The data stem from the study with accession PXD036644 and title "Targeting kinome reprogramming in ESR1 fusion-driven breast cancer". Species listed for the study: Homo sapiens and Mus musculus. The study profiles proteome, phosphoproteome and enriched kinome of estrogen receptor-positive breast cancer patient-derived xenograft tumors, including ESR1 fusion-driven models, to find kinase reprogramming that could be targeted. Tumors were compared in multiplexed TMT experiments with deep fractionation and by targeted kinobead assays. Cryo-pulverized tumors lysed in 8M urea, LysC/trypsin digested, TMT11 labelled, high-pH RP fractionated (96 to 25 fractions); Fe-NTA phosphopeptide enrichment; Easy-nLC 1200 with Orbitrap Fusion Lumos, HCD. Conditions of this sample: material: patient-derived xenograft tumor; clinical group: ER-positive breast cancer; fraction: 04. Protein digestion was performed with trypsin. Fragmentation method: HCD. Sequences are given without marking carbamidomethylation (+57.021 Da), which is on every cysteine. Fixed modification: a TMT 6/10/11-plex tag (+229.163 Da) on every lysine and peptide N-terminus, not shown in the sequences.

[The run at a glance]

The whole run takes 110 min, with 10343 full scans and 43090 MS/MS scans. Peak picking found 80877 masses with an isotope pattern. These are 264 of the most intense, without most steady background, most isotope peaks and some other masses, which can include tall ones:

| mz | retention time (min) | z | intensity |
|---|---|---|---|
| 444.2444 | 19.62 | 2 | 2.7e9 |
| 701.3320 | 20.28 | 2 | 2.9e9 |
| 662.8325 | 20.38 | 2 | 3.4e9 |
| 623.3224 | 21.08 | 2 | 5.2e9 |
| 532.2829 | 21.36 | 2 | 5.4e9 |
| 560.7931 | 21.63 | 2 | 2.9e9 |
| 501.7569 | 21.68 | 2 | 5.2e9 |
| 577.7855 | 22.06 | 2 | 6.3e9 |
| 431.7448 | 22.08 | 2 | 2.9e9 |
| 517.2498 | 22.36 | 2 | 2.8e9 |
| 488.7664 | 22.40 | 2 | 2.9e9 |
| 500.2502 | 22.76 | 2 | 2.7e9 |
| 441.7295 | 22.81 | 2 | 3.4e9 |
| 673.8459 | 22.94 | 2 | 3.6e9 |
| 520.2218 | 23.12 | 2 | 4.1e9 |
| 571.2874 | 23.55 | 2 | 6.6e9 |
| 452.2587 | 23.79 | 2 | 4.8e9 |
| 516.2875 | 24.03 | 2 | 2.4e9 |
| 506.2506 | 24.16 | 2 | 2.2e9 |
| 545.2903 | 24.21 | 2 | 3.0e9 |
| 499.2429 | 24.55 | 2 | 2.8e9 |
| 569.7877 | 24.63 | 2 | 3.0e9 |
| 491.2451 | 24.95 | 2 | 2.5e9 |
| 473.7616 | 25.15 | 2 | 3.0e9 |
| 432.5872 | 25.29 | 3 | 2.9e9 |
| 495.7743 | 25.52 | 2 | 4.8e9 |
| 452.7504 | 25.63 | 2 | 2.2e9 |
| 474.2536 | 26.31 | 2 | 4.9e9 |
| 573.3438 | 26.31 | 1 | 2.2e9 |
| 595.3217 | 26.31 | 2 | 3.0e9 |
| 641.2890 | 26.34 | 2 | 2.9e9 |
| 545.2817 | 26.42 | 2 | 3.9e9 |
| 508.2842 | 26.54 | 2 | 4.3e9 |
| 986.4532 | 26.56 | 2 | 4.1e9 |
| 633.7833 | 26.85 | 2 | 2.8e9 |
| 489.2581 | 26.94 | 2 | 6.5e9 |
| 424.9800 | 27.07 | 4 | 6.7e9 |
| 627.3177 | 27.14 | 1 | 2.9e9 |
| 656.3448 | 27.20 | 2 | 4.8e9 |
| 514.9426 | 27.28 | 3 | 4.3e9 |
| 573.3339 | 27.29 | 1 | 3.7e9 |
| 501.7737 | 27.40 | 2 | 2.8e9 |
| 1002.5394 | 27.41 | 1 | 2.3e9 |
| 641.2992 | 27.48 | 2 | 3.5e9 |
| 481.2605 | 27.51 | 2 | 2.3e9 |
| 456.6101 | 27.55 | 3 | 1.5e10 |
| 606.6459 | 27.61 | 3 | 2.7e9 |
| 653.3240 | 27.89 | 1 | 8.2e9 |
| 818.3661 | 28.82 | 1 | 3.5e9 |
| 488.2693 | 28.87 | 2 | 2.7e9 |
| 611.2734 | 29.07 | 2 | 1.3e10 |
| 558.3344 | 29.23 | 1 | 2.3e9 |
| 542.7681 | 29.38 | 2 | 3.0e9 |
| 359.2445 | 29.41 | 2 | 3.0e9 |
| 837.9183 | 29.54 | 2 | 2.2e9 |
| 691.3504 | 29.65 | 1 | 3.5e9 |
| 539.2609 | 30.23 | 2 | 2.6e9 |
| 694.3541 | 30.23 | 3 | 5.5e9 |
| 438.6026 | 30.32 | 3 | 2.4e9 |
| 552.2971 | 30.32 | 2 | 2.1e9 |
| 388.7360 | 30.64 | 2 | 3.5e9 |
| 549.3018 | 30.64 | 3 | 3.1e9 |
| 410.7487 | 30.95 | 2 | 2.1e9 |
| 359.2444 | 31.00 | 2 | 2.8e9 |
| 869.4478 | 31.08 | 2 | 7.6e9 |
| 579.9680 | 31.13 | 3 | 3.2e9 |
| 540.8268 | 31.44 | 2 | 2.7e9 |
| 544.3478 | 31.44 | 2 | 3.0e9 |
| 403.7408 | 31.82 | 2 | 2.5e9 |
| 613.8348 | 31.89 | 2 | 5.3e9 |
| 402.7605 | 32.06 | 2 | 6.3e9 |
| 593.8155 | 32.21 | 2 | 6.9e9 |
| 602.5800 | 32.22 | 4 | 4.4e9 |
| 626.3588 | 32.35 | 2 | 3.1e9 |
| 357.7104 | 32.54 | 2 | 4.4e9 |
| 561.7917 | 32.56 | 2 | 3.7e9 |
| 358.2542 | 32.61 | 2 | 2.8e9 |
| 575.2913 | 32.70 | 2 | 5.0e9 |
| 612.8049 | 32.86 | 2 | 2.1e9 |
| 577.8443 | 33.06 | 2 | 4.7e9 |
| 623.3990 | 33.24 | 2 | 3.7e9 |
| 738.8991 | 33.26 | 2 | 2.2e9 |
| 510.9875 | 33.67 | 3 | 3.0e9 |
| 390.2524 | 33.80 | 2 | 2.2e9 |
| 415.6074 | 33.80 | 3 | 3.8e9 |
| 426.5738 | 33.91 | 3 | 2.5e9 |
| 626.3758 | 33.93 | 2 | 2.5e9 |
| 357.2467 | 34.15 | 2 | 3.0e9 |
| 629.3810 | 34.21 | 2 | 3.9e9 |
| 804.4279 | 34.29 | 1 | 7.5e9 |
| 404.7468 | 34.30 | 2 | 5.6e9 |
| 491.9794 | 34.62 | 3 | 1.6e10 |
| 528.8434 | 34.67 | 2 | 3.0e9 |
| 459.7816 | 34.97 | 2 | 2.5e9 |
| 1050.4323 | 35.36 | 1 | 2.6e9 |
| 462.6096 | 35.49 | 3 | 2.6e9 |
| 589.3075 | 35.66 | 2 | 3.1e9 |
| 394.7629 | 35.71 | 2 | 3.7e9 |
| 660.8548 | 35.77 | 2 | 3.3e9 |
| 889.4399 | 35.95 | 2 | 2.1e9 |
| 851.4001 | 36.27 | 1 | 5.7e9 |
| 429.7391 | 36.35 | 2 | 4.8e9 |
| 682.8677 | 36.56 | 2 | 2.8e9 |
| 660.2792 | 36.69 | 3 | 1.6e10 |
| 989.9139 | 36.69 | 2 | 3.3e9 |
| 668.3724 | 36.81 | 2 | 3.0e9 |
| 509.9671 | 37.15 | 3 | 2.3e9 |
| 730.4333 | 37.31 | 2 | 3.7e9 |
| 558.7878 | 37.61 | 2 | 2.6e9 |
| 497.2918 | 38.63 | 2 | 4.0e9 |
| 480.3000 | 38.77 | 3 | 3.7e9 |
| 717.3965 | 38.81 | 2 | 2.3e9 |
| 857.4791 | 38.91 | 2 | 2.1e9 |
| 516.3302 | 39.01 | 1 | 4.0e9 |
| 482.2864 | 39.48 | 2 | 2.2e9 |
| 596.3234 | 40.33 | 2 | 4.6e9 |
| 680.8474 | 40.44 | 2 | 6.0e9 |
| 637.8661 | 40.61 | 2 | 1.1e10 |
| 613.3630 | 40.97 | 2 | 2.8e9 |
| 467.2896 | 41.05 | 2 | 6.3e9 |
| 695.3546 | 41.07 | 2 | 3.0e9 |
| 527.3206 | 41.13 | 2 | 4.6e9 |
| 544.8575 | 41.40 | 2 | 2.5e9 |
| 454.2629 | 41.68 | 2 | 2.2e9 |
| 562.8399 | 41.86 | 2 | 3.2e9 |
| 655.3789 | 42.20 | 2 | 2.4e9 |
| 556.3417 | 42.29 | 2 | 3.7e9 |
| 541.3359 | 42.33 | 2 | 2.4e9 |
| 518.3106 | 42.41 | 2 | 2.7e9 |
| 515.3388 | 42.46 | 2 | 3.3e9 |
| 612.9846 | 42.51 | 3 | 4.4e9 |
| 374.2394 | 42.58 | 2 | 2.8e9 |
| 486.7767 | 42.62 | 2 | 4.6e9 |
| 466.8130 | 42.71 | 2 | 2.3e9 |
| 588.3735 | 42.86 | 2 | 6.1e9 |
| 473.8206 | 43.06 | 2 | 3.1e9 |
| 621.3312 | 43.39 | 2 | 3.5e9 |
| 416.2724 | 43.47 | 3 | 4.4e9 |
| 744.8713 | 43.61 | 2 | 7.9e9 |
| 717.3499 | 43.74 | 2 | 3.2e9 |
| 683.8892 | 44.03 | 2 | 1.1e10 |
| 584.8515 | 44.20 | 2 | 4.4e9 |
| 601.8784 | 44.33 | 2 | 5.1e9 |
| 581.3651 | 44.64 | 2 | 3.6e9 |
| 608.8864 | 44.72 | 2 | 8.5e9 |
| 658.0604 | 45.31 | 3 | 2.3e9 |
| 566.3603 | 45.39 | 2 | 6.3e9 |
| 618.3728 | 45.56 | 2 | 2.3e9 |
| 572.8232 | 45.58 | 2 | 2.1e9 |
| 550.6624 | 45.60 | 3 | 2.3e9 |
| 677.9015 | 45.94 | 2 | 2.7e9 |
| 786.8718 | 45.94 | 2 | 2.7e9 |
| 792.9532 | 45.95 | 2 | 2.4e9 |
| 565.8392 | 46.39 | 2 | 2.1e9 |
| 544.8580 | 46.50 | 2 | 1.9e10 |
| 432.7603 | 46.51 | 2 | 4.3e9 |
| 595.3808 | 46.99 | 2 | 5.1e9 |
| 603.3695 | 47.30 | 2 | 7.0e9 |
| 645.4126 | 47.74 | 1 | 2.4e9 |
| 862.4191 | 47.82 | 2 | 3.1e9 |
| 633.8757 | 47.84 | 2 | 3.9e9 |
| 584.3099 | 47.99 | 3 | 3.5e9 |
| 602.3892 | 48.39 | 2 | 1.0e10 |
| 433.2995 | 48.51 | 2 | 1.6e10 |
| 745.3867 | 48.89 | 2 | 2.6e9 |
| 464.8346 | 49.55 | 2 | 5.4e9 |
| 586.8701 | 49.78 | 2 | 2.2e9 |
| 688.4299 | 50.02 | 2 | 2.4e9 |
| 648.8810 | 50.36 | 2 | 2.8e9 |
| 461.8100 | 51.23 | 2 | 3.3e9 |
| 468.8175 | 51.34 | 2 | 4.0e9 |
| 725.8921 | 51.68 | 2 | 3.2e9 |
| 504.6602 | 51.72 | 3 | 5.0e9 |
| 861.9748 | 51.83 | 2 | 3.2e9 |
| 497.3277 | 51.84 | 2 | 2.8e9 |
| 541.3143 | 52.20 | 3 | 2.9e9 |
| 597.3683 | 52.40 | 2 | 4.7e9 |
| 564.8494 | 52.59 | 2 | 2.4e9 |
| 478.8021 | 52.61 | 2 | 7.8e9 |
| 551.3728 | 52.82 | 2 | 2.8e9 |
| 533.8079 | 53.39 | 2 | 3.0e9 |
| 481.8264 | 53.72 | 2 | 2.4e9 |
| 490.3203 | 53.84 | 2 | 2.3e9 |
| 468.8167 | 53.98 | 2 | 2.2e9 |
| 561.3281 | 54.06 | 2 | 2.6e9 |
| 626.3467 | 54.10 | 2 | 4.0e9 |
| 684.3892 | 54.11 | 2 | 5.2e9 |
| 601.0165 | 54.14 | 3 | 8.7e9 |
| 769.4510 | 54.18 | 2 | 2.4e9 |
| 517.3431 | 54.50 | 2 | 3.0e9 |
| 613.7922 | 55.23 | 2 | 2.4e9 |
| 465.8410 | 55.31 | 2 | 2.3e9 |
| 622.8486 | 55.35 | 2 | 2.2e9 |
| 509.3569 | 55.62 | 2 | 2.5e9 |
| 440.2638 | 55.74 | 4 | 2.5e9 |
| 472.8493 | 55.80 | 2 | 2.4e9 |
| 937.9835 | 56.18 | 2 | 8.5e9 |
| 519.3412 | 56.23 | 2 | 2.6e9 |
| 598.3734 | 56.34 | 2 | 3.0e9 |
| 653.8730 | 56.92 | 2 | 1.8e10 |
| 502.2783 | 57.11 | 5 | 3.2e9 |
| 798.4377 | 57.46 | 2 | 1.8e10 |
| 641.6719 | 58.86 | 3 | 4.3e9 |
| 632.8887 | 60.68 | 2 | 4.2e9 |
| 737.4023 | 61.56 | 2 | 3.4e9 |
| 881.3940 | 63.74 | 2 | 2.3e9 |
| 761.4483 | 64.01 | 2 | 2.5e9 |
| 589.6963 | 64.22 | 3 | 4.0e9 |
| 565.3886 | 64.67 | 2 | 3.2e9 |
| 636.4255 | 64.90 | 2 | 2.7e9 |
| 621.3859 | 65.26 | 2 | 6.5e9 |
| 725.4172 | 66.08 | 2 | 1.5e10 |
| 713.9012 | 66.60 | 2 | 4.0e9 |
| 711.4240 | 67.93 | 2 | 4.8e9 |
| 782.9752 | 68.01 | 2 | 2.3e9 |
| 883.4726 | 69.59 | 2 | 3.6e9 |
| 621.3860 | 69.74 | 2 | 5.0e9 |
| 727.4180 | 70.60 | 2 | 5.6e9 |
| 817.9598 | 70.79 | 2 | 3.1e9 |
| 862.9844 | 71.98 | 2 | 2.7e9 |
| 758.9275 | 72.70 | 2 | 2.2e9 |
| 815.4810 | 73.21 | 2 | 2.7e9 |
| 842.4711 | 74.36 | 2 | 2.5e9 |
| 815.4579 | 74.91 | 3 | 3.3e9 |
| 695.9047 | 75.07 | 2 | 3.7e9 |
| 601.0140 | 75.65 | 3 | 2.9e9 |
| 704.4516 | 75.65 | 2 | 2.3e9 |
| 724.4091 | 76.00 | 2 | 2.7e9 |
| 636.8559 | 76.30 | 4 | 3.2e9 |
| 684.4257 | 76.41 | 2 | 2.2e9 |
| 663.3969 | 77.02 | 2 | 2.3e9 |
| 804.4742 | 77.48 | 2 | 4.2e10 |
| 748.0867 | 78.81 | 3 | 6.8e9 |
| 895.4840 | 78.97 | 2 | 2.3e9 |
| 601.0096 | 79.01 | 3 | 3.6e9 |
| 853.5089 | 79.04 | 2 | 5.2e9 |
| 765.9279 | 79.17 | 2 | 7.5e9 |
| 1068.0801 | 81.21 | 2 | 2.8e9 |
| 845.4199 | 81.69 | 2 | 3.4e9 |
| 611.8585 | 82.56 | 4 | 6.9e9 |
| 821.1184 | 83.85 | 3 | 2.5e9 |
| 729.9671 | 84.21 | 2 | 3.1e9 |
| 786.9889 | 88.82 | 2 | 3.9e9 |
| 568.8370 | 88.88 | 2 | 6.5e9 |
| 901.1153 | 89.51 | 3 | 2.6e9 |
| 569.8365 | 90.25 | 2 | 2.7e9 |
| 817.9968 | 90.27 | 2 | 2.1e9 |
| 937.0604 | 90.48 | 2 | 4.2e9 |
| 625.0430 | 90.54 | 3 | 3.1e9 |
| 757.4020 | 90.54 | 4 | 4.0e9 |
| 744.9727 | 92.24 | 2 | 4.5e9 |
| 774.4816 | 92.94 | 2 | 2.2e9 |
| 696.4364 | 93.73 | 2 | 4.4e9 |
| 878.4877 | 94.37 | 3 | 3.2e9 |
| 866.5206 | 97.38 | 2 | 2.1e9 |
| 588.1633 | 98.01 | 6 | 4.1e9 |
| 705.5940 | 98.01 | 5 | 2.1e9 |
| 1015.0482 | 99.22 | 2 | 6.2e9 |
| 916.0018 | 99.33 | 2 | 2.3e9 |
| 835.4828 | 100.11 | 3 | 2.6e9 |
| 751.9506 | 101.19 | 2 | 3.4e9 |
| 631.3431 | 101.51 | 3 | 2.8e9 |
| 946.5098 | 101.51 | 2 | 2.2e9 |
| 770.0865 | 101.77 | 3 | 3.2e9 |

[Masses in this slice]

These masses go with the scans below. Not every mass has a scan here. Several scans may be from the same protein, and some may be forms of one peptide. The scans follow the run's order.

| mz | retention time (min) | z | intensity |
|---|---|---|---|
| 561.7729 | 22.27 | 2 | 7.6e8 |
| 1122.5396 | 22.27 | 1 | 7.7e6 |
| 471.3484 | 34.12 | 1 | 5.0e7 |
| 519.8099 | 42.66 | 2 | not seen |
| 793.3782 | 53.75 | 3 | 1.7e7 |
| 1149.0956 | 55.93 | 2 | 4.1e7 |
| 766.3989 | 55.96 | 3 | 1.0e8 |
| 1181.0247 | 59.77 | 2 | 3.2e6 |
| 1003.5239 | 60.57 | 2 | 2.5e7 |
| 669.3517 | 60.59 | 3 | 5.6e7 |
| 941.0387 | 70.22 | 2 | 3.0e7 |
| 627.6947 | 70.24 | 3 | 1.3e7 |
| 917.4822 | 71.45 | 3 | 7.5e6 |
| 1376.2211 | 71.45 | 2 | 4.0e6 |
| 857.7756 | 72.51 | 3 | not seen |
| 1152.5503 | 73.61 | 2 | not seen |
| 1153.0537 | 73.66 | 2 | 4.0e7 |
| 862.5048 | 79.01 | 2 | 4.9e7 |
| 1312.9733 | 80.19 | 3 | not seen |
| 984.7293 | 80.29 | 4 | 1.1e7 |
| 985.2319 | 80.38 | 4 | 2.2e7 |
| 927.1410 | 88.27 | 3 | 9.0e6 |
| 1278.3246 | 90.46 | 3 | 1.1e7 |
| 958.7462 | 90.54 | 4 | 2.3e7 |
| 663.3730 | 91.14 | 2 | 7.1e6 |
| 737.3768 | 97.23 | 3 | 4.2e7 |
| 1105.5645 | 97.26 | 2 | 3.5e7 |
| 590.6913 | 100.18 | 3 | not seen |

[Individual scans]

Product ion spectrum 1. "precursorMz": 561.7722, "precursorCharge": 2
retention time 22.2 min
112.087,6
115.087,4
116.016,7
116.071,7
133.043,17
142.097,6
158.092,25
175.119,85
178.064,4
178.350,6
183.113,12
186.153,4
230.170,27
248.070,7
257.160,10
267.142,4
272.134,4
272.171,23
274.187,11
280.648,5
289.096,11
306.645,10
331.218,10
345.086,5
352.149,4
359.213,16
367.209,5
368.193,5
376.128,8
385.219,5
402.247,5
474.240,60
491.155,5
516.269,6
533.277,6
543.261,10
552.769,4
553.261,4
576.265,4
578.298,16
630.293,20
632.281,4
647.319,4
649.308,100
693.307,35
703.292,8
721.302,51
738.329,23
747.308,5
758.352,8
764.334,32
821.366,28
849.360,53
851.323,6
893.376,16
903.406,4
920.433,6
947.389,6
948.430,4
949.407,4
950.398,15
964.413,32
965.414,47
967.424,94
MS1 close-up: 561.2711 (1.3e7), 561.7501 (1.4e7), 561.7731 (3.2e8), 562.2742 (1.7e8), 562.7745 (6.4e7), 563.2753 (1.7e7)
Best hit: EDSCQVR (95%)
Assignments: 175.119 is y1, 274.187 is y2, 402.247 is y3, 649.308 is y5, 764.334 is y6, 359.213 is b1, 474.240 is b2, 721.302 is b4, 849.360 is b5, 948.430 is b6, 158.092 is y1-NH3, 257.160 is y2-NH3, 385.219 is y3-NH3, 632.281 is y5-NH3, 747.308 is y6-NH3, 543.261 is b3-H2O, 703.292 is b4-H2O, 331.218 is a1, 533.277 is a3, 693.307 is a4, 821.366 is a5, 920.433 is a6, 552.769 is prec-H2O(2+), 553.261 is prec-NH3(2+), 248.070 is int. SC, 289.096 is int. CQ, 376.128 is int. SCQ, 491.155 is int. DSCQ, 112.087 is imm R-NH3, 133.043 is imm C(cam), 230.170 is intact tag

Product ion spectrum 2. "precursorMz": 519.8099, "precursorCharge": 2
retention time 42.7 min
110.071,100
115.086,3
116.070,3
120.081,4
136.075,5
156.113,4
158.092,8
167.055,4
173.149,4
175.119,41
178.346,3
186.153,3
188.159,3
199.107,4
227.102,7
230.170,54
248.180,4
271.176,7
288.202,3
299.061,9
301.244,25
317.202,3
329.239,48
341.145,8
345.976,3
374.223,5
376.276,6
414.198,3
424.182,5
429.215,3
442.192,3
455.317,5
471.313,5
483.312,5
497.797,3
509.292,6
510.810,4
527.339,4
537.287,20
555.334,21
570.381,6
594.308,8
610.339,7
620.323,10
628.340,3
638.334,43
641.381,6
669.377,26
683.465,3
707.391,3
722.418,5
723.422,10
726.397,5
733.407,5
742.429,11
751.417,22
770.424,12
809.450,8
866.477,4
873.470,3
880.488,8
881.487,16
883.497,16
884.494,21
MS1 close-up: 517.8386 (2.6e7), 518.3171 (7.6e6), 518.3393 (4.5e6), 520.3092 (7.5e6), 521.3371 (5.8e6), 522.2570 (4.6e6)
Best hit: SGYTLIR (99%)
Assignments: 175.119 is y1, 288.202 is y2, 722.418 is y6, 317.202 is b1, 374.223 is b2, 537.287 is b3, 638.334 is b4, 751.417 is b5, 158.092 is y1-NH3, 271.176 is y2-NH3, 620.323 is b4-H2O, 733.407 is b5-H2O, 509.292 is a3, 610.339 is a4, 723.422 is a5, 510.810 is prec-H2O(2+), 136.075 is imm Y, 230.170 is intact tag

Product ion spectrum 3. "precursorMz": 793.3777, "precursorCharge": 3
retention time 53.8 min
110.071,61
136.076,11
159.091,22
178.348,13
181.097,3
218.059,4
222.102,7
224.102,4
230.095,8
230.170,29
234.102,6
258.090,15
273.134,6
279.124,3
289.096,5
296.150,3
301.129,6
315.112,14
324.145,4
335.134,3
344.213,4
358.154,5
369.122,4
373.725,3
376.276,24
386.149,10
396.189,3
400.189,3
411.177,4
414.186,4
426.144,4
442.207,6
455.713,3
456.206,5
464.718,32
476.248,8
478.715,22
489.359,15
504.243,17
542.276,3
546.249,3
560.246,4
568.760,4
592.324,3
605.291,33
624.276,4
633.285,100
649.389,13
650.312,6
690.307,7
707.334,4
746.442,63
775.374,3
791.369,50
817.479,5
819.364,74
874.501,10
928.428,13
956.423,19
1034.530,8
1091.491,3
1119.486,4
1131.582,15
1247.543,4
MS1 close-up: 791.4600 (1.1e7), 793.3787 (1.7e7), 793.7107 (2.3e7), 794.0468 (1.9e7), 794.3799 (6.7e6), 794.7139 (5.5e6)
Best hit: GGCEWHYQPCGAPCLK (99%)
Assignments: 376.276 is y1, 489.359 is y2, 649.389 is y3, 746.442 is y4, 373.725 is y4(2+), 817.479 is y5, 874.501 is y6, 1034.530 is y7, 1131.582 is y8, 344.213 is b2, 504.243 is b3, 633.285 is b4, 819.364 is b5, 956.423 is b6, 478.715 is b6(2+), 1119.486 is b7, 560.246 is b7(2+), 1247.543 is b8, 624.276 is b8(2+), 476.248 is a3, 605.291 is a4, 791.369 is a5, 928.428 is a6, 1091.491 is a7, 218.059 is int. GC, 230.095 is int. PC-CO, 258.090 is int. PC, 273.134 is int. HY-CO, 289.096 is int. CGA, 296.150 is int. WH-CO, 301.129 is int. HY, 315.112 is int. PCG, 324.145 is int. WH, 386.149 is int. QPC, 110.071 is imm H, 136.076 is imm Y, 159.091 is imm W, 230.170 is intact tag

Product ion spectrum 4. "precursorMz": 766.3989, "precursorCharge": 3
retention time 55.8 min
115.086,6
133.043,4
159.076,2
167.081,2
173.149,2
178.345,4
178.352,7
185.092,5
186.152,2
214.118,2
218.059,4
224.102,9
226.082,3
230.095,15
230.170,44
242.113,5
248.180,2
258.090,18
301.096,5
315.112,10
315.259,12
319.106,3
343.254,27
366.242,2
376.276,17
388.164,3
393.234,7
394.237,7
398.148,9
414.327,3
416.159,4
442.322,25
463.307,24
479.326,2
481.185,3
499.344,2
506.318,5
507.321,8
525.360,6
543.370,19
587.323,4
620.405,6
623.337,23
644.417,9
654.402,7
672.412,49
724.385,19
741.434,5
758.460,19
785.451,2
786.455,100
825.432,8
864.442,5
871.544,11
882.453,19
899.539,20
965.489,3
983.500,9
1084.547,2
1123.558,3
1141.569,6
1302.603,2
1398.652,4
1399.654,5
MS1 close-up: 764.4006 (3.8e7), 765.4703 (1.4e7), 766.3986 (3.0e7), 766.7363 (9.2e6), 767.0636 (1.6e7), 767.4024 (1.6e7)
Best hit: IVTENIPCGTTGTTCSK (95%)
Assignments: 376.276 is y1, 463.307 is y2, 623.337 is y3, 724.385 is y4, 825.432 is y5, 882.453 is y6, 983.500 is y7, 1084.547 is y8, 1141.569 is y9, 1398.652 is y11, 343.254 is b1, 442.322 is b2, 543.370 is b3, 672.412 is b4, 786.455 is b5, 899.539 is b6, 864.442 is y6-H2O, 965.489 is y7-H2O, 1123.558 is y9-H2O, 525.360 is b3-H2O, 654.402 is b4-H2O, 315.259 is a1, 414.327 is a2, 644.417 is a4, 758.460 is a5, 871.544 is a6, 159.076 is int. GT, 218.059 is int. CG, 230.095 is int. PC-CO, 258.090 is int. PC, 301.096 is int. CGT-H2O, 315.112 is int. PCG, 319.106 is int. CGT, 416.159 is int. PCGT, 133.043 is imm C(cam), 230.170 is intact tag, 1399.654 is y11+i

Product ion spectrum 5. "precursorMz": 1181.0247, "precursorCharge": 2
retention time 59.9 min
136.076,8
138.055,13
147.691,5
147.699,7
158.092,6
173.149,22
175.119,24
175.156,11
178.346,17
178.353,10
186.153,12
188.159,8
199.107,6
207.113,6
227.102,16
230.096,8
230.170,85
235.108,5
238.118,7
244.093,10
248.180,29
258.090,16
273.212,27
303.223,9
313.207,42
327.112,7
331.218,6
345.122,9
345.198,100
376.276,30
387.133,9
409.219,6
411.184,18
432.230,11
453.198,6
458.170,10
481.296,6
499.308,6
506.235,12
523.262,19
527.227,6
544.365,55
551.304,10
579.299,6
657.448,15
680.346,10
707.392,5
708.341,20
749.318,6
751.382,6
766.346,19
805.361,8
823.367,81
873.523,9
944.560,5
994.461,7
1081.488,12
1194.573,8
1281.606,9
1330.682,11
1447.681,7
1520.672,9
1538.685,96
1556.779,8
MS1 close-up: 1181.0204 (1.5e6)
Best hit: N(deam)SFEDPCSLSVENENYAR (99%)
Assignments: 175.119 is y1, 409.219 is y3, 523.262 is y4, 766.346 is y6, 994.461 is y8, 1081.488 is y9, 1194.573 is y10, 1281.606 is y11, 1538.685 is y13, 345.198 is b1, 432.230 is b2, 579.299 is b3, 708.341 is b4, 823.367 is b5, 158.092 is y1-NH3, 506.235 is y4-NH3, 749.318 is y6-NH3, 1520.672 is y13-H2O, 805.361 is b5-H2O, 551.304 is a3, 680.346 is a4, 207.113 is int. SF-CO, 230.096 is int. PC-CO, 235.108 is int. SF, 244.093 is int. EN, 258.090 is int. PC, 327.112 is int. PCS-H2O, 345.122 is int. PCS, 136.076 is imm Y, 230.170 is intact tag

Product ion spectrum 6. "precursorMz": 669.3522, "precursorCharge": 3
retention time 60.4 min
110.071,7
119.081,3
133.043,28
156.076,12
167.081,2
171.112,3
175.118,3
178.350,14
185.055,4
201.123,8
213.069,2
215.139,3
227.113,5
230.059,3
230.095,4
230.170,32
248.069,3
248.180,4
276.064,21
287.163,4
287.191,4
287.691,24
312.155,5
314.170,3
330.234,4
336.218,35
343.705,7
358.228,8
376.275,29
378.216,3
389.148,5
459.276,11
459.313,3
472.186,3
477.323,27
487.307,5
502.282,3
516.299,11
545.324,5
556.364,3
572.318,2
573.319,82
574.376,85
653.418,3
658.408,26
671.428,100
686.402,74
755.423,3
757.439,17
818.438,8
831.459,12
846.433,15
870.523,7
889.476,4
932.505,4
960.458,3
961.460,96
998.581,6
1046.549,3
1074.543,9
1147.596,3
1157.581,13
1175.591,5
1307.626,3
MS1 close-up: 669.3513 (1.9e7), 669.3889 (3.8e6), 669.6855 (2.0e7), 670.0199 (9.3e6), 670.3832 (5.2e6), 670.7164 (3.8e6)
Best hit: GATGGLCDLTCPPTK (99%)
Assignments: 376.275 is y1, 477.323 is y2, 574.376 is y3, 287.691 is y3(2+), 671.428 is y4, 336.218 is y4(2+), 831.459 is y5, 932.505 is y6, 287.191 is b1, 358.228 is b2, 459.276 is b3, 516.299 is b4, 573.319 is b5, 686.402 is b6, 846.433 is b7, 961.460 is b8, 1074.543 is b9, 1175.591 is b10, 459.313 is y2-H2O, 556.364 is y3-H2O, 653.418 is y4-H2O, 1157.581 is b10-H2O, 330.234 is a2, 545.324 is a5, 658.408 is a6, 818.438 is a7, 1046.549 is a9, 1147.596 is a10, 171.112 is int. GL, 215.139 is int. LT, 248.069 is int. CD-CO, 276.064 is int. CD, 389.148 is int. LCD, 133.043 is imm C(cam), 230.170 is intact tag

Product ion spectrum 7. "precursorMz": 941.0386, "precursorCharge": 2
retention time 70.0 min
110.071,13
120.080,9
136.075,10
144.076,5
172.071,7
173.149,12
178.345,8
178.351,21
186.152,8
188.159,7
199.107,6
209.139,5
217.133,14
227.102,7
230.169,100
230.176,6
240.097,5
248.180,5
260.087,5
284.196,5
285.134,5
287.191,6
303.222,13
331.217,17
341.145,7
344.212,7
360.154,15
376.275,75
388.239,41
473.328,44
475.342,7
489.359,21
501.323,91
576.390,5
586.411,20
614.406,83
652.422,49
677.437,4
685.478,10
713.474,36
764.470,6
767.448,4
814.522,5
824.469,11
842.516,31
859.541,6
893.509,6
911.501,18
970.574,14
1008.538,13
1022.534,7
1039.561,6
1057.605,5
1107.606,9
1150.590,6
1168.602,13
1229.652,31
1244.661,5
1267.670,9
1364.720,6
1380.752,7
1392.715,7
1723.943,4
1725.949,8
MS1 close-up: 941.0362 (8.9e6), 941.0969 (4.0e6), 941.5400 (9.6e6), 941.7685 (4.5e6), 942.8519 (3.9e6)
Best hit: TGLLVEQSGDYIK (99%)
Assignments: 376.275 is y1, 489.359 is y2, 652.422 is y3, 767.448 is y4, 824.469 is y5, 911.501 is y6, 1039.561 is y7, 1168.602 is y8, 1267.670 is y9, 1380.752 is y10, 331.217 is b1, 388.239 is b2, 501.323 is b3, 614.406 is b4, 713.474 is b5, 842.516 is b6, 970.574 is b7, 1057.605 is b8, 1229.652 is b10, 1392.715 is b11, 1022.534 is y7-NH3, 1150.590 is y8-H2O, 303.222 is a1, 473.328 is a3, 586.411 is a4, 685.478 is a5, 814.522 is a6, 1364.720 is a11, 260.087 is int. SGD, 284.196 is int. GLL, 136.075 is imm Y, 230.169 is intact tag

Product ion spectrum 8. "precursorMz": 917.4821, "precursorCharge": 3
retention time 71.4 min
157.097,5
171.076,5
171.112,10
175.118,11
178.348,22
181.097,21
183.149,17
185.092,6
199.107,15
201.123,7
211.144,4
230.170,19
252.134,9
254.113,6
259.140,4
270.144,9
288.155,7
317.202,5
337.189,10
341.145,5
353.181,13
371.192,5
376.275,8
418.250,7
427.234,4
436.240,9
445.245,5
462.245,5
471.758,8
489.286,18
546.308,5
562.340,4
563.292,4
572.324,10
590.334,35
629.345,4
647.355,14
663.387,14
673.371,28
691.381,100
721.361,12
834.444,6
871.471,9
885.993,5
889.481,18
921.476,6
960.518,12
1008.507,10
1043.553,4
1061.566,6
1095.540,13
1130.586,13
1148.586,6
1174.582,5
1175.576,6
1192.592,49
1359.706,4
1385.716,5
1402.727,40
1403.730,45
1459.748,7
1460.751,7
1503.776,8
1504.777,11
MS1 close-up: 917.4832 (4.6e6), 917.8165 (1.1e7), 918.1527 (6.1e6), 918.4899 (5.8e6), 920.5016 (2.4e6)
Best hit: STATTPTATSVTPIPSSSLGTTWTR (99%)
Assignments: 175.118 is y1, 462.245 is y3, 563.292 is y4, 721.361 is y6, 834.444 is y7, 921.476 is y8, 1008.507 is y9, 1095.540 is y10, 1192.592 is y11, 1402.727 is y13, 1503.776 is y14, 317.202 is b1, 418.250 is b2, 489.286 is b3, 590.334 is b4, 691.381 is b5, 889.481 is b7, 960.518 is b8, 1061.566 is b9, 1148.586 is b10, 259.140 is y2-NH3, 1174.582 is y11-H2O, 1175.576 is y11-NH3, 572.324 is b4-H2O, 673.371 is b5-H2O, 871.471 is b7-H2O, 1043.553 is b9-H2O, 1130.586 is b10-H2O, 562.340 is a4, 663.387 is a5, 157.097 is int. PS-CO, 171.112 is int. LG, 181.097 is int. TP-H2O, 183.149 is int. PI-CO, 185.092 is int. PS, 199.107 is int. TP, 201.123 is int. VT, 211.144 is int. PI, 252.134 is int. PTA-H2O, 270.144 is int. PTA, 288.155 is int. TSV, 371.192 is int. ATTP, 230.170 is intact tag, 1403.730 is y13+i, 1504.777 is y14+i

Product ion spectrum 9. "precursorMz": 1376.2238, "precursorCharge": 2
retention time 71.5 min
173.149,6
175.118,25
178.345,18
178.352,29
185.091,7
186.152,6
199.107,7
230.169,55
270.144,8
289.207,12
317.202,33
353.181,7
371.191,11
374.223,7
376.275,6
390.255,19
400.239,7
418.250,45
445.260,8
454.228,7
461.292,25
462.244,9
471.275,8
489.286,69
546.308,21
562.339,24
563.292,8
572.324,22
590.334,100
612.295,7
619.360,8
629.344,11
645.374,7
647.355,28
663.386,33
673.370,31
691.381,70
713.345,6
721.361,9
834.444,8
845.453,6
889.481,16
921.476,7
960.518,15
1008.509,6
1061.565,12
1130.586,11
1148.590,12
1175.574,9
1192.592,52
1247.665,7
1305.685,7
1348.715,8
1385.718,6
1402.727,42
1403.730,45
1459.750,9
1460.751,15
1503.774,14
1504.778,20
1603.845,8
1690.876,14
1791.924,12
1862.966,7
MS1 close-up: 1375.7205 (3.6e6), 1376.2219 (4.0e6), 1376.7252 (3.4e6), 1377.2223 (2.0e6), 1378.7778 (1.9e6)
Best hit: STATTPTATSVTPIPSSSLGTTWTR as its M+1 isotope (99%)
Assignments: 175.118 is y1, 462.244 is y3, 563.292 is y4, 721.361 is y6, 834.444 is y7, 921.476 is y8, 1008.509 is y9, 1192.592 is y11, 1305.685 is y12, 1402.727 is y13, 1503.774 is y14, 317.202 is b1, 418.250 is b2, 489.286 is b3, 590.334 is b4, 691.381 is b5, 889.481 is b7, 960.518 is b8, 1061.565 is b9, 1148.590 is b10, 1247.665 is b11, 1348.715 is b12, 1175.574 is y11-NH3, 400.239 is b2-H2O, 471.275 is b3-H2O, 572.324 is b4-H2O, 673.370 is b5-H2O, 1130.586 is b10-H2O, 289.207 is a1, 390.255 is a2, 461.292 is a3, 562.339 is a4, 663.386 is a5, 185.091 is int. PS, 199.107 is int. TP, 270.144 is int. PTA, 371.191 is int. ATTP, 230.169 is intact tag, 1403.730 is y13+i, 1504.778 is y14+i

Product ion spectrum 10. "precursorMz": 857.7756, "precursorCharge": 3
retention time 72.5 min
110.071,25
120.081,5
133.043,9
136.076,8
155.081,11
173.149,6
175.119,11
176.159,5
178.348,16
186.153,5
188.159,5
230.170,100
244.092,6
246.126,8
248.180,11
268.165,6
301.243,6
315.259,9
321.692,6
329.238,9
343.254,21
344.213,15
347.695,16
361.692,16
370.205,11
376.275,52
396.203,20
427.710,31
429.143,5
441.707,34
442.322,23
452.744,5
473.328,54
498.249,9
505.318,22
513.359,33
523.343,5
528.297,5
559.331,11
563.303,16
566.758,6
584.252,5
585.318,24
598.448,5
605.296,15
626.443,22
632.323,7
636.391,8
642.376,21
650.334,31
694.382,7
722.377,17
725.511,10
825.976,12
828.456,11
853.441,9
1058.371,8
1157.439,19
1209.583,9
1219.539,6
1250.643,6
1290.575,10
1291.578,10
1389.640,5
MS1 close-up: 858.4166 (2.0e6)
Best hit: NPSGHCLVDLPGLEGCYPK (99%)
Assignments: 376.275 is y1, 473.328 is y2, 636.391 is y3, 853.441 is y5, 344.213 is b1, 528.297 is b3, 585.318 is b4, 722.377 is b5, 361.692 is b5(2+), 441.707 is b6(2+), 498.249 is b7(2+), 1209.583 is b9, 605.296 is b9(2+), 694.382 is a5, 268.165 is int. LPG, 110.071 is imm H, 133.043 is imm C(cam), 136.076 is imm Y, 230.170 is intact tag

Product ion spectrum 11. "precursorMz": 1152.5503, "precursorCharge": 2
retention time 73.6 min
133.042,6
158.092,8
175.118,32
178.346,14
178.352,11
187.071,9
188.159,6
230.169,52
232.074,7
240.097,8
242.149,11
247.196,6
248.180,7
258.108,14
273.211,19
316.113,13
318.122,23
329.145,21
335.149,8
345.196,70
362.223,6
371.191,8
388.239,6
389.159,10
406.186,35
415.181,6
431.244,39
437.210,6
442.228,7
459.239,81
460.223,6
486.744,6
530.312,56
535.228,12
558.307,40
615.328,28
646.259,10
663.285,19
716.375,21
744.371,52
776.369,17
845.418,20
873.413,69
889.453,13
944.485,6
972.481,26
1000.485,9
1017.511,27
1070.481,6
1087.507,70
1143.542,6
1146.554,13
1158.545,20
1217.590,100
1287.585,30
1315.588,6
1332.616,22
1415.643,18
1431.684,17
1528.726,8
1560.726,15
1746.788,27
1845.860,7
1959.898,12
Best hit: DNVGEEVDAEQLIQEACR (99%)
Assignments: 175.118 is y1, 335.149 is y2, 406.186 is y3, 535.228 is y4, 663.285 is y5, 776.369 is y6, 889.453 is y7, 1017.511 is y8, 1146.554 is y9, 1217.590 is y10, 1332.616 is y11, 1431.684 is y12, 1560.726 is y13, 1746.788 is y15, 1845.860 is y16, 1959.898 is y17, 345.196 is b1, 459.239 is b2, 558.307 is b3, 615.328 is b4, 744.371 is b5, 873.413 is b6, 972.481 is b7, 1087.507 is b8, 1158.545 is b9, 1287.585 is b10, 1415.643 is b11, 1528.726 is b12, 158.092 is y1-NH3, 318.122 is y2-NH3, 389.159 is y3-NH3, 646.259 is y5-NH3, 1000.485 is y8-NH3, 1315.588 is y11-NH3, 1070.481 is b8-NH3, 431.244 is a2, 530.312 is a3, 716.375 is a5, 845.418 is a6, 944.485 is a7, 1143.542 is prec-H2O(2+), 187.071 is int. GE, 232.074 is int. AC, 240.097 is int. EQ-H2O, 242.149 is int. QL, 258.108 is int. EQ, 316.113 is int. GEE, 329.145 is int. AEQ, 371.191 is int. EQL, 415.181 is int. VGEE, 442.228 is int. AEQL, 133.042 is imm C(cam), 230.169 is intact tag

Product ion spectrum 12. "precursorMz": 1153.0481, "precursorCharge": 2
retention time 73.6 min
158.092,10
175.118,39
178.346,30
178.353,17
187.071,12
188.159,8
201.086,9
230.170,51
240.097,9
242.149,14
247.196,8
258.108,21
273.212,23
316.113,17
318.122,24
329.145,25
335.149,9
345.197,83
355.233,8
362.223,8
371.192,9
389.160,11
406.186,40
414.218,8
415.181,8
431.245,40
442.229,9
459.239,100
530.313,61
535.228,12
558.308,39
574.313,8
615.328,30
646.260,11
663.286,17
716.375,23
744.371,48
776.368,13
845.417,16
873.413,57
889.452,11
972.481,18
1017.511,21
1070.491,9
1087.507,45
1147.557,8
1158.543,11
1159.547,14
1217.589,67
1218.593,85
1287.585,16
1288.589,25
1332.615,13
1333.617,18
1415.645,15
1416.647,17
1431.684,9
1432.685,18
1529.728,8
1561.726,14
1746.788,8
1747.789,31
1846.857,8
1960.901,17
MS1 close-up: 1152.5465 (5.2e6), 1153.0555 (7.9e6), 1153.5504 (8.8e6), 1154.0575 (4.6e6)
Best hit: DNVGEEVDAEQLIQEACR as its M+1 isotope (85%)
Assignments: 175.118 is y1, 335.149 is y2, 406.186 is y3, 535.228 is y4, 663.286 is y5, 776.368 is y6, 889.452 is y7, 1017.511 is y8, 1217.589 is y10, 1332.615 is y11, 1431.684 is y12, 1746.788 is y15, 345.197 is b1, 459.239 is b2, 558.308 is b3, 615.328 is b4, 744.371 is b5, 873.413 is b6, 972.481 is b7, 1087.507 is b8, 1158.543 is b9, 1287.585 is b10, 1415.645 is b11, 158.092 is y1-NH3, 318.122 is y2-NH3, 389.160 is y3-NH3, 646.260 is y5-NH3, 431.245 is a2, 530.313 is a3, 716.375 is a5, 845.417 is a6, 187.071 is int. GE, 201.086 is int. AE, 240.097 is int. EQ-H2O, 242.149 is int. QL, 258.108 is int. EQ, 316.113 is int. GEE, 329.145 is int. AEQ, 355.233 is int. QLI, 371.192 is int. EQL, 415.181 is int. VGEE, 442.229 is int. AEQL, 230.170 is intact tag, 1159.547 is b9+i, 1218.593 is y10+i, 1288.589 is b10+i, 1333.617 is y11+i, 1416.647 is b11+i, 1432.685 is y12+i, 1747.789 is y15+i

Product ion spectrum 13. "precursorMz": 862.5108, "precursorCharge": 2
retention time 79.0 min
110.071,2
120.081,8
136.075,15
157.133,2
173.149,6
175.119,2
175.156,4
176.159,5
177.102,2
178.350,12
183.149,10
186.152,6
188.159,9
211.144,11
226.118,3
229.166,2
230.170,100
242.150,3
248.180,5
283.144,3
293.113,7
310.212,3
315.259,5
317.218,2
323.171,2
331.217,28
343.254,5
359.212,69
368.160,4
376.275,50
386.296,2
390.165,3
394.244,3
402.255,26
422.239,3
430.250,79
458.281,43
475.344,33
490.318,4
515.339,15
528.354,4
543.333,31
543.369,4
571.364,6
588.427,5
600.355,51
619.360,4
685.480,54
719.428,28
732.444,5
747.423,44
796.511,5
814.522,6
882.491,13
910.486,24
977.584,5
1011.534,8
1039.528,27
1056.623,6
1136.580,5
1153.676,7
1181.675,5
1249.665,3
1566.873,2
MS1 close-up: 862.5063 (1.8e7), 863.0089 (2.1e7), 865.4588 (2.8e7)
Best hit: EAIGFYEPIVK (90%)
Assignments: 376.275 is y1, 475.344 is y2, 588.427 is y3, 685.480 is y4, 814.522 is y5, 977.584 is y6, 1181.675 is y8, 359.212 is b1, 430.250 is b2, 543.333 is b3, 600.355 is b4, 747.423 is b5, 910.486 is b6, 1039.528 is b7, 1136.580 is b8, 1249.665 is b9, 796.511 is y5-H2O, 331.217 is a1, 402.255 is a2, 515.339 is a3, 719.428 is a5, 882.491 is a6, 1011.534 is a7, 183.149 is int. PI-CO, 211.144 is int. PI, 242.150 is int. AIG, 293.113 is int. YE, 310.212 is int. PIV, 368.160 is int. GFY, 390.165 is int. YEP, 120.081 is imm F, 136.075 is imm Y, 230.170 is intact tag

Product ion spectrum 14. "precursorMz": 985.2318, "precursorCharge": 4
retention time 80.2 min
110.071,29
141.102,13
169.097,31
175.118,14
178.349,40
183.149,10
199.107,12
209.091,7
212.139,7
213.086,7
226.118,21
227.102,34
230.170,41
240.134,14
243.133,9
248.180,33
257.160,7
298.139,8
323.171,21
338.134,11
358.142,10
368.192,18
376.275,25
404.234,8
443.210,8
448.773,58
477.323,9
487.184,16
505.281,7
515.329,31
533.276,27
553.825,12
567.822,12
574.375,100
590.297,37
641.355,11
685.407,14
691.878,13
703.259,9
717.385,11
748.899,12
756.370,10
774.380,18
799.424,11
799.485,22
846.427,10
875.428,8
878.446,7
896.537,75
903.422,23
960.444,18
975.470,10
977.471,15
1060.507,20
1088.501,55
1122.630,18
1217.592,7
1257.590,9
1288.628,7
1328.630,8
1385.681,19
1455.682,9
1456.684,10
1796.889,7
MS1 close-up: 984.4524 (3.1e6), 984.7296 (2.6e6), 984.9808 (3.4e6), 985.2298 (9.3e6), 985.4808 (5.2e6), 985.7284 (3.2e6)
Best hit: SSEGPSEGQPAAQPEMESELETALEPEPPQPTK as its M+2 isotope (90%)
Assignments: 376.275 is y1, 477.323 is y2, 574.375 is y3, 799.485 is y5, 896.537 is y6, 448.773 is y6(2+), 1122.630 is y8, 404.234 is b2, 533.276 is b3, 590.297 is b4, 774.380 is b6, 903.422 is b7, 960.444 is b8, 1088.501 is b9, 1455.682 is b13, 685.407 is y4-NH3, 756.370 is b6-H2O, 505.281 is a3, 875.428 is a7, 1060.507 is a9, 141.102 is int. PA-CO, 169.097 is int. PA, 199.107 is int. PT, 209.091 is int. PE-H2O, 226.118 is int. QP, 227.102 is int. PE, 240.134 is int. PAA, 243.133 is int. EL, 323.171 is int. PPQ, 358.142 is int. PEM, 368.192 is int. QPAA, 487.184 is int. PEME, 703.259 is int. PEMESE, 230.170 is intact tag, 1456.684 is b13+i

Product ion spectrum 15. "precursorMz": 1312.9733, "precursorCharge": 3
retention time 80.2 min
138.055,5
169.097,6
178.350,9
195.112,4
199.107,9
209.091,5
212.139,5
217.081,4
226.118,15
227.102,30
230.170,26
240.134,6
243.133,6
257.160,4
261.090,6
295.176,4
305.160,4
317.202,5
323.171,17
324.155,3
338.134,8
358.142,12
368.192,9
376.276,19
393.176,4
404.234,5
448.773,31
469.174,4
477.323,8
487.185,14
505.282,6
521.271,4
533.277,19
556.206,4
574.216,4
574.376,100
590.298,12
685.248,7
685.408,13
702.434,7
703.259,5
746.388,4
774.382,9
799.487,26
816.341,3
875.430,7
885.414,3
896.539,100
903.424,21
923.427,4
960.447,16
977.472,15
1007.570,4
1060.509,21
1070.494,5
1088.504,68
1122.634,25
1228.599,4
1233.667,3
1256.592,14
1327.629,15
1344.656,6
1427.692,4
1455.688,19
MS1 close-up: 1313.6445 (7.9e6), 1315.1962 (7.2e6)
Best hit: SSEGPSEGQPAAQPEMESELETALEPEPPQPTK as its M+1 isotope (99%)
Assignments: 376.276 is y1, 477.323 is y2, 574.376 is y3, 702.434 is y4, 799.487 is y5, 896.539 is y6, 448.773 is y6(2+), 1122.634 is y8, 317.202 is b1, 404.234 is b2, 533.277 is b3, 590.298 is b4, 774.382 is b6, 903.424 is b7, 960.447 is b8, 1088.504 is b9, 1256.592 is b11, 1327.629 is b12, 1455.688 is b13, 685.408 is y4-NH3, 1007.570 is y7-H2O, 1233.667 is y9-H2O, 885.414 is b7-H2O, 1070.494 is b9-H2O, 505.282 is a3, 746.388 is a6, 875.430 is a7, 1060.509 is a9, 1228.599 is a11, 1427.692 is a13, 169.097 is int. PA, 195.112 is int. PP, 199.107 is int. PT, 209.091 is int. PE-H2O, 217.081 is int. SE, 226.118 is int. QP, 227.102 is int. PE, 240.134 is int. PAA, 243.133 is int. EL, 261.090 is int. EM, 323.171 is int. PPQ, 324.155 is int. PEP, 358.142 is int. PEM, 368.192 is int. QPAA, 487.185 is int. PEME, 521.271 is int. PPQPT, 574.216 is int. PEMES, 703.259 is int. PEMESE, 230.170 is intact tag

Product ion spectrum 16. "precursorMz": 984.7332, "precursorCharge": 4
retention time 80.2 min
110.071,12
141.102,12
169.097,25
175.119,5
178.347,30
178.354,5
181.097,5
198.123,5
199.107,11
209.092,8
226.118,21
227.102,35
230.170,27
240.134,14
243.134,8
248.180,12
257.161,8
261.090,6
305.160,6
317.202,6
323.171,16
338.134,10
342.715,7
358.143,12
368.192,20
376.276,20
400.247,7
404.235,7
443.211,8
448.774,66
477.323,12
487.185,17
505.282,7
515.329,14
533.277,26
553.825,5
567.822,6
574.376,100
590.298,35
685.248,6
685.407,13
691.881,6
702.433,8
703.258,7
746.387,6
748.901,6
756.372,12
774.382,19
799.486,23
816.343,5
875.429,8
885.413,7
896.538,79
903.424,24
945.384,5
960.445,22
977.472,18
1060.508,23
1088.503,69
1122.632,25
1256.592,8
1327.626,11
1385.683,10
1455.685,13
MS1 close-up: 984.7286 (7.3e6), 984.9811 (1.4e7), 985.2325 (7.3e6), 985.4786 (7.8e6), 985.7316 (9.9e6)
Best hit: SSEGPSEGQPAAQPEMESELETALEPEPPQPTK (99%)
Assignments: 376.276 is y1, 477.323 is y2, 574.376 is y3, 702.433 is y4, 799.486 is y5, 400.247 is y5(2+), 896.538 is y6, 448.774 is y6(2+), 1122.632 is y8, 317.202 is b1, 404.235 is b2, 533.277 is b3, 590.298 is b4, 774.382 is b6, 903.424 is b7, 960.445 is b8, 1088.503 is b9, 1256.592 is b11, 1327.626 is b12, 1455.685 is b13, 685.407 is y4-NH3, 342.715 is y4-H2O(2+), 756.372 is b6-H2O, 885.413 is b7-H2O, 505.282 is a3, 746.387 is a6, 875.429 is a7, 1060.508 is a9, 141.102 is int. PA-CO, 169.097 is int. PA, 181.097 is int. PT-H2O, 198.123 is int. QP-CO, 199.107 is int. PT, 209.092 is int. PE-H2O, 226.118 is int. QP, 227.102 is int. PE, 240.134 is int. PAA, 243.134 is int. EL, 261.090 is int. EM, 323.171 is int. PPQ, 358.143 is int. PEM, 368.192 is int. QPAA, 487.185 is int. PEME, 703.258 is int. PEMESE, 230.170 is intact tag

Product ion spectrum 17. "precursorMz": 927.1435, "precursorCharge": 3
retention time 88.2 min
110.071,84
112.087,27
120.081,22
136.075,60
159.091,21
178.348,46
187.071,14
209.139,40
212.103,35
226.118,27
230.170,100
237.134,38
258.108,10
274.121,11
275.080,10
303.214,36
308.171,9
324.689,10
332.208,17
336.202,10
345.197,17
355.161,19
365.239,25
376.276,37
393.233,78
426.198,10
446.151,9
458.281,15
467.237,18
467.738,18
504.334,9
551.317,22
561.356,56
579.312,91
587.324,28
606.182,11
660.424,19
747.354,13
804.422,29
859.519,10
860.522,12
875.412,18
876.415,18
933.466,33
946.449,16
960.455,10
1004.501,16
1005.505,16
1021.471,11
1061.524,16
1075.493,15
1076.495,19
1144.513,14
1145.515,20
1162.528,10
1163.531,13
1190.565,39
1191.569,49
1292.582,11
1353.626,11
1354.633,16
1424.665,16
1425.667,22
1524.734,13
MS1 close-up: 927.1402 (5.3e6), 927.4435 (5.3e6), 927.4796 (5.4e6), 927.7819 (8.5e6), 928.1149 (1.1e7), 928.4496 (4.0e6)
Best hit: DIECQAESFPNWTLAQVGQK (99%)
Assignments: 376.276 is y1, 504.334 is y2, 561.356 is y3, 660.424 is y4, 859.519 is y6, 345.197 is b1, 458.281 is b2, 587.324 is b3, 747.354 is b4, 875.412 is b5, 946.449 is b6, 1075.493 is b7, 1162.528 is b8, 1144.513 is b8-H2O, 120.081 is imm F, 159.091 is imm W, 230.170 is intact tag, 876.415 is b5+i, 1076.495 is b7+i, 1163.531 is b8+i

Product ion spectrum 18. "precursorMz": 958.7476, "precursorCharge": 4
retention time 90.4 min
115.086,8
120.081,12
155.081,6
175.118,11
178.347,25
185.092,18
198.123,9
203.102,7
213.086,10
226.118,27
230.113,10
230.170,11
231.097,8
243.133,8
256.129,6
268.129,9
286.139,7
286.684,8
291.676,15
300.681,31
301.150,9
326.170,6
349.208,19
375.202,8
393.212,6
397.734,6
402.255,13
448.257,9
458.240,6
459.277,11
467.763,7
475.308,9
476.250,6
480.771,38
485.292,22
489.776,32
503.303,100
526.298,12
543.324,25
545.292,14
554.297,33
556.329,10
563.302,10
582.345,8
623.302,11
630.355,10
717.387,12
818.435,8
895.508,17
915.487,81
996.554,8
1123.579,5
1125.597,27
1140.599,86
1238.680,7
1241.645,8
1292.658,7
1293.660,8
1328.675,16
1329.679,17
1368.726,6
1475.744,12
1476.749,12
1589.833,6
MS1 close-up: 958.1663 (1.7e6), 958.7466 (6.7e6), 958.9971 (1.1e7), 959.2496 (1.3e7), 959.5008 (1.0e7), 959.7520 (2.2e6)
Best hit: ATTPPPTTELETATTTTTQALFSTPQPTSSPGLTR (90%)
Assignments: 175.118 is y1, 543.324 is y5, 630.355 is y6, 717.387 is y7, 818.435 is y8, 915.487 is y9, 1140.599 is y11, 1241.645 is y12, 1328.675 is y13, 1475.744 is y14, 402.255 is b2, 503.303 is b3, 895.508 is b7, 996.554 is b8, 1125.597 is b9, 1238.680 is b10, 526.298 is y5-NH3, 1123.579 is y11-NH3, 485.292 is b3-H2O, 582.345 is b4-H2O, 475.308 is a3, 155.081 is int. PG, 185.092 is int. SP, 198.123 is int. PQ-CO, 203.102 is int. TT, 213.086 is int. TE-H2O, 226.118 is int. PQ, 230.113 is int. TQ, 231.097 is int. TE, 243.133 is int. EL, 268.129 is int. STP-H2O, 286.139 is int. STP, 301.150 is int. TQA, 393.212 is int. TPPP, 623.302 is int. PPPTTE, 120.081 is imm F, 230.170 is intact tag, 1329.679 is y13+i, 1476.749 is y14+i

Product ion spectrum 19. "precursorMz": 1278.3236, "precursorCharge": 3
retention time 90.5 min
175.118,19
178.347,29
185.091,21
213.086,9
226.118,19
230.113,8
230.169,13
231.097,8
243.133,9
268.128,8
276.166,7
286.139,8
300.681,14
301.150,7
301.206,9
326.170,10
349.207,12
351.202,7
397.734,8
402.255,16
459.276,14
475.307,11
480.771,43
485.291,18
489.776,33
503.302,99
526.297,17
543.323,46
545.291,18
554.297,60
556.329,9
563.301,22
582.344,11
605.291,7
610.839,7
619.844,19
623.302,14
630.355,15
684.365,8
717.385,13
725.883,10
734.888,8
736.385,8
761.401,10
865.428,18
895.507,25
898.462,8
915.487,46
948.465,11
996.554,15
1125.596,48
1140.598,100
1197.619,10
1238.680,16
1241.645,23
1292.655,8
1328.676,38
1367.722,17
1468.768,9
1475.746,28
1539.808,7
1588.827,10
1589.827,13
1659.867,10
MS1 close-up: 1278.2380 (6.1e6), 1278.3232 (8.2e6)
Best hit: ATTPPPTTELETATTTTTQALFSTPQPTSSPGLTR as its M+1 isotope (90%) / ATTPPPTTELETATTTTTQ(deam)ALFSTPQPTSSPGLTR (5%)
Either deamidation, or the instrument picked a heavier isotope.
Assignments (top candidate): 175.118 is y1, 276.166 is y2, 543.323 is y5, 630.355 is y6, 717.385 is y7, 915.487 is y9, 1140.598 is y11, 1241.645 is y12, 1328.676 is y13, 1475.746 is y14, 1588.827 is y15, 1659.867 is y16, 301.206 is b1, 402.255 is b2, 503.302 is b3, 895.507 is b7, 996.554 is b8, 1125.596 is b9, 1238.680 is b10, 1367.722 is b11, 1468.768 is b12, 1539.808 is b13, 526.297 is y5-NH3, 898.462 is y9-NH3, 485.291 is b3-H2O, 582.344 is b4-H2O, 475.307 is a3, 185.091 is int. SP, 213.086 is int. TE-H2O, 226.118 is int. PQ, 230.113 is int. TQ, 231.097 is int. TE, 243.133 is int. EL, 268.128 is int. STP-H2O, 286.139 is int. STP, 301.150 is int. TQA, 623.302 is int. PPPTTE, 230.169 is intact tag, 1589.827 is y15+i

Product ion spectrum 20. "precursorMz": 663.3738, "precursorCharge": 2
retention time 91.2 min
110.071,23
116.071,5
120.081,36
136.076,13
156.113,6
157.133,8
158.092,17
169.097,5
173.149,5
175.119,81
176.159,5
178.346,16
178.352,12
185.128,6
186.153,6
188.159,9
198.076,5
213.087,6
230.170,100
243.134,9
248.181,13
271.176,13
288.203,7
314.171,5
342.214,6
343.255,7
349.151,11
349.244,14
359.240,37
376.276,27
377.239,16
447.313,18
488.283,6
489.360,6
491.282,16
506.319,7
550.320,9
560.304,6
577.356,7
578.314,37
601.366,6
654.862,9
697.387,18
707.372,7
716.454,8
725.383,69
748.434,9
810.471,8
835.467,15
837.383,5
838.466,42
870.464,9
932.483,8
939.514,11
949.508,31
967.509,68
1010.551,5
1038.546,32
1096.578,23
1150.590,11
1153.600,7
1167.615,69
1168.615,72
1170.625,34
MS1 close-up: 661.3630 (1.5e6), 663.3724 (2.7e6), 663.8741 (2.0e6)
Best hit: FNSFLEALR (99%)
Assignments: 175.119 is y1, 288.203 is y2, 359.240 is y3, 488.283 is y4, 601.366 is y5, 748.434 is y6, 835.467 is y7, 949.508 is y8, 377.239 is b1, 491.282 is b2, 578.314 is b3, 725.383 is b4, 838.466 is b5, 967.509 is b6, 1038.546 is b7, 158.092 is y1-NH3, 271.176 is y2-NH3, 342.214 is y3-NH3, 932.483 is y8-NH3, 560.304 is b3-H2O, 707.372 is b4-H2O, 349.244 is a1, 550.320 is a3, 697.387 is a4, 810.471 is a5, 939.514 is a6, 1010.551 is a7, 654.862 is prec-NH3(2+), 157.133 is int. AL-CO, 185.128 is int. AL, 243.134 is int. LE, 314.171 is int. LEA, 349.151 is int. NSF, 120.081 is imm F, 230.170 is intact tag

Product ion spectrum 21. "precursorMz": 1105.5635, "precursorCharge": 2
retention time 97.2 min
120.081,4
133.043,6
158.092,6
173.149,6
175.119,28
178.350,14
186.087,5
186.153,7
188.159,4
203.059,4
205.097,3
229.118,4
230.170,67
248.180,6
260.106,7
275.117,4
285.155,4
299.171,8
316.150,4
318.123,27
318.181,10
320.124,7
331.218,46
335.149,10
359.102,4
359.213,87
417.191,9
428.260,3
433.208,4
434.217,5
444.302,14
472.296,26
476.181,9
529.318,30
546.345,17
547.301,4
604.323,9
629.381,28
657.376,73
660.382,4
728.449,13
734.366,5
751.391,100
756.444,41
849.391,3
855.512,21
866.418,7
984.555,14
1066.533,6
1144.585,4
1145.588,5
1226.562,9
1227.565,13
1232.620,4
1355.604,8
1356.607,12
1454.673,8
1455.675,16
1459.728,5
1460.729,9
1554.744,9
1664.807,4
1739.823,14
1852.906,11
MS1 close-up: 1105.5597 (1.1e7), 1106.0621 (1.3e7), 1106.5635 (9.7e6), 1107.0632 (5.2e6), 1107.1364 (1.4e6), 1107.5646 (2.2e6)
Best hit: ELGQVVECSLDFGLVCR (99%)
Assignments: 175.119 is y1, 335.149 is y2, 434.217 is y3, 547.301 is y4, 604.323 is y5, 751.391 is y6, 866.418 is y7, 1066.533 is y9, 1226.562 is y10, 1355.604 is y11, 1454.673 is y12, 359.213 is b1, 472.296 is b2, 529.318 is b3, 657.376 is b4, 756.444 is b5, 855.512 is b6, 984.555 is b7, 1144.585 is b8, 1459.728 is b11, 158.092 is y1-NH3, 318.123 is y2-NH3, 417.191 is y3-NH3, 734.366 is y6-NH3, 849.391 is y7-NH3, 331.218 is a1, 444.302 is a2, 629.381 is a4, 728.449 is a5, 186.087 is int. GQ, 205.097 is int. FG, 229.118 is int. VE, 260.106 is int. VC, 285.155 is int. GQV, 299.171 is int. LGQ, 316.150 is int. SLD, 318.181 is int. FGL, 320.124 is int. DFG, 433.208 is int. LDFG, 476.181 is int. VECS, 120.081 is imm F, 133.043 is imm C(cam), 230.170 is intact tag, 1145.588 is b8+i, 1227.565 is y10+i, 1356.607 is y11+i

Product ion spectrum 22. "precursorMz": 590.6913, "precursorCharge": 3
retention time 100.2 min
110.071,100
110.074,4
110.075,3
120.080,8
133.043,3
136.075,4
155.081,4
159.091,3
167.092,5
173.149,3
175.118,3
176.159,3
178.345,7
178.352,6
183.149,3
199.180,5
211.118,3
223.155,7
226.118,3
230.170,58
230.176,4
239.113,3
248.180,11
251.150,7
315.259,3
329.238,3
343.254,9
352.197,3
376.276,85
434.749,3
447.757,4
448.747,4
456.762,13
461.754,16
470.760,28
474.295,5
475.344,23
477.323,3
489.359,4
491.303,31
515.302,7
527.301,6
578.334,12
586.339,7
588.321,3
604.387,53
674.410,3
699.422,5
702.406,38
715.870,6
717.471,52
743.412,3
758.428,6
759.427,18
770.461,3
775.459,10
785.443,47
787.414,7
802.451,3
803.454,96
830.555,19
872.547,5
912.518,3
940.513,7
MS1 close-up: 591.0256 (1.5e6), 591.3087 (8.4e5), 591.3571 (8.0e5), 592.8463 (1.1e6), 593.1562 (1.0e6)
Best hit: LMDLTHLILDK (99%)
Assignments: 376.276 is y1, 491.303 is y2, 604.387 is y3, 717.471 is y4, 830.555 is y5, 343.254 is b1, 474.295 is b2, 702.406 is b4, 803.454 is b5, 940.513 is b6, 470.760 is b6(2+), 527.301 is b7(2+), 785.443 is b5-H2O, 461.754 is b6-H2O(2+), 315.259 is a1, 674.410 is a4, 775.459 is a5, 912.518 is a6, 211.118 is int. TH-CO, 223.155 is int. HL-CO, 239.113 is int. TH, 251.150 is int. HL, 352.197 is int. LTH, 110.071 is imm H, 230.170 is intact tag

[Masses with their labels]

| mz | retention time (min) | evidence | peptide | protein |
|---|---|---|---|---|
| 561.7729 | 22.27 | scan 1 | EDSCQVR | MUC5B |
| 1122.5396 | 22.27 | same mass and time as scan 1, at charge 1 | EDSCQVR | MUC5B |
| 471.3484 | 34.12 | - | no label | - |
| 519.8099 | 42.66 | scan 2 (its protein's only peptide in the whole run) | SGYTLIR | ATP6V0A2 (rests on one peptide) |
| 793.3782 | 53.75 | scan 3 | GGCEWHYQPCGAPCLK | MUC5B |
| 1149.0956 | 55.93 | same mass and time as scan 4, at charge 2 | IVTENIPCGTTGTTCSK | MUC5B |
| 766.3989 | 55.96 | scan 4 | IVTENIPCGTTGTTCSK | MUC5B |
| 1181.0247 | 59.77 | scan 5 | N(deam)SFEDPCSLSVENENYAR | MUC5B |
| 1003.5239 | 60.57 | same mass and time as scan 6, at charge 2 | GATGGLCDLTCPPTK | MUC5B |
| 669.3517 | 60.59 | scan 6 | GATGGLCDLTCPPTK | MUC5B |
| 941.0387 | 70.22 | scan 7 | TGLLVEQSGDYIK | MUC5B |
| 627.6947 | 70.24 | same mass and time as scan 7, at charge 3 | TGLLVEQSGDYIK | MUC5B |
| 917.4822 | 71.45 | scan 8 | STATTPTATSVTPIPSSSLGTTWTR | MUC5B |
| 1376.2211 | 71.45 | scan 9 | STATTPTATSVTPIPSSSLGTTWTR as its M+1 isotope | MUC5B |
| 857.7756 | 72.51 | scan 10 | NPSGHCLVDLPGLEGCYPK | MUC5B |
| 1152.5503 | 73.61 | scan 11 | DNVGEEVDAEQLIQEACR | DNTTIP1 |
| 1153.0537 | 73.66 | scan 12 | DNVGEEVDAEQLIQEACR as its M+1 isotope | DNTTIP1 |
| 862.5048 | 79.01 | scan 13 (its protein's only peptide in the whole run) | EAIGFYEPIVK | IFT70B (or a close relative) (rests on one peptide) |
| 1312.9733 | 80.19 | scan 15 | SSEGPSEGQPAAQPEMESELETALEPEPPQPTK as its M+1 isotope | Cavin3 |
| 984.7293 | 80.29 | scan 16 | SSEGPSEGQPAAQPEMESELETALEPEPPQPTK | Cavin3 |
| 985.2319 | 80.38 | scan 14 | SSEGPSEGQPAAQPEMESELETALEPEPPQPTK as its M+2 isotope | Cavin3 |
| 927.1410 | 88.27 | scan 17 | DIECQAESFPNWTLAQVGQK | MUC5B |
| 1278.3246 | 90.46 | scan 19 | ATTPPPTTELETATTTTTQALFSTPQPTSSPGLTR as its M+1 isotope | MUC5B |
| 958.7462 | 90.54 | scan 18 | ATTPPPTTELETATTTTTQALFSTPQPTSSPGLTR | MUC5B |
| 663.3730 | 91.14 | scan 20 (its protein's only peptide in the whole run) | FNSFLEALR | Xrcc5 (rests on one peptide) |
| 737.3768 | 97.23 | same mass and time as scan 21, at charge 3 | ELGQVVECSLDFGLVCR | MUC5B |
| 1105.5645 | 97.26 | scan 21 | ELGQVVECSLDFGLVCR | MUC5B |
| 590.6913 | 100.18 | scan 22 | LMDLTHLILDK | NGDN |

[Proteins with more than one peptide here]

- Scans 1, 3, 4, 5, 6, 7, 8, 9, 10, 17, 18, 19 and 21: 11 peptides of Mucin-5B (MUC5B, Q9HC84, Homo sapiens). These scans cover residues 162-174, 602-619, 937-953, 1162-1177, 1181-1199, 1546-1565, 1607-1641, 1970-1994, 2372-2388, 5349-5363 and 5655-5661 of its 5762 residues.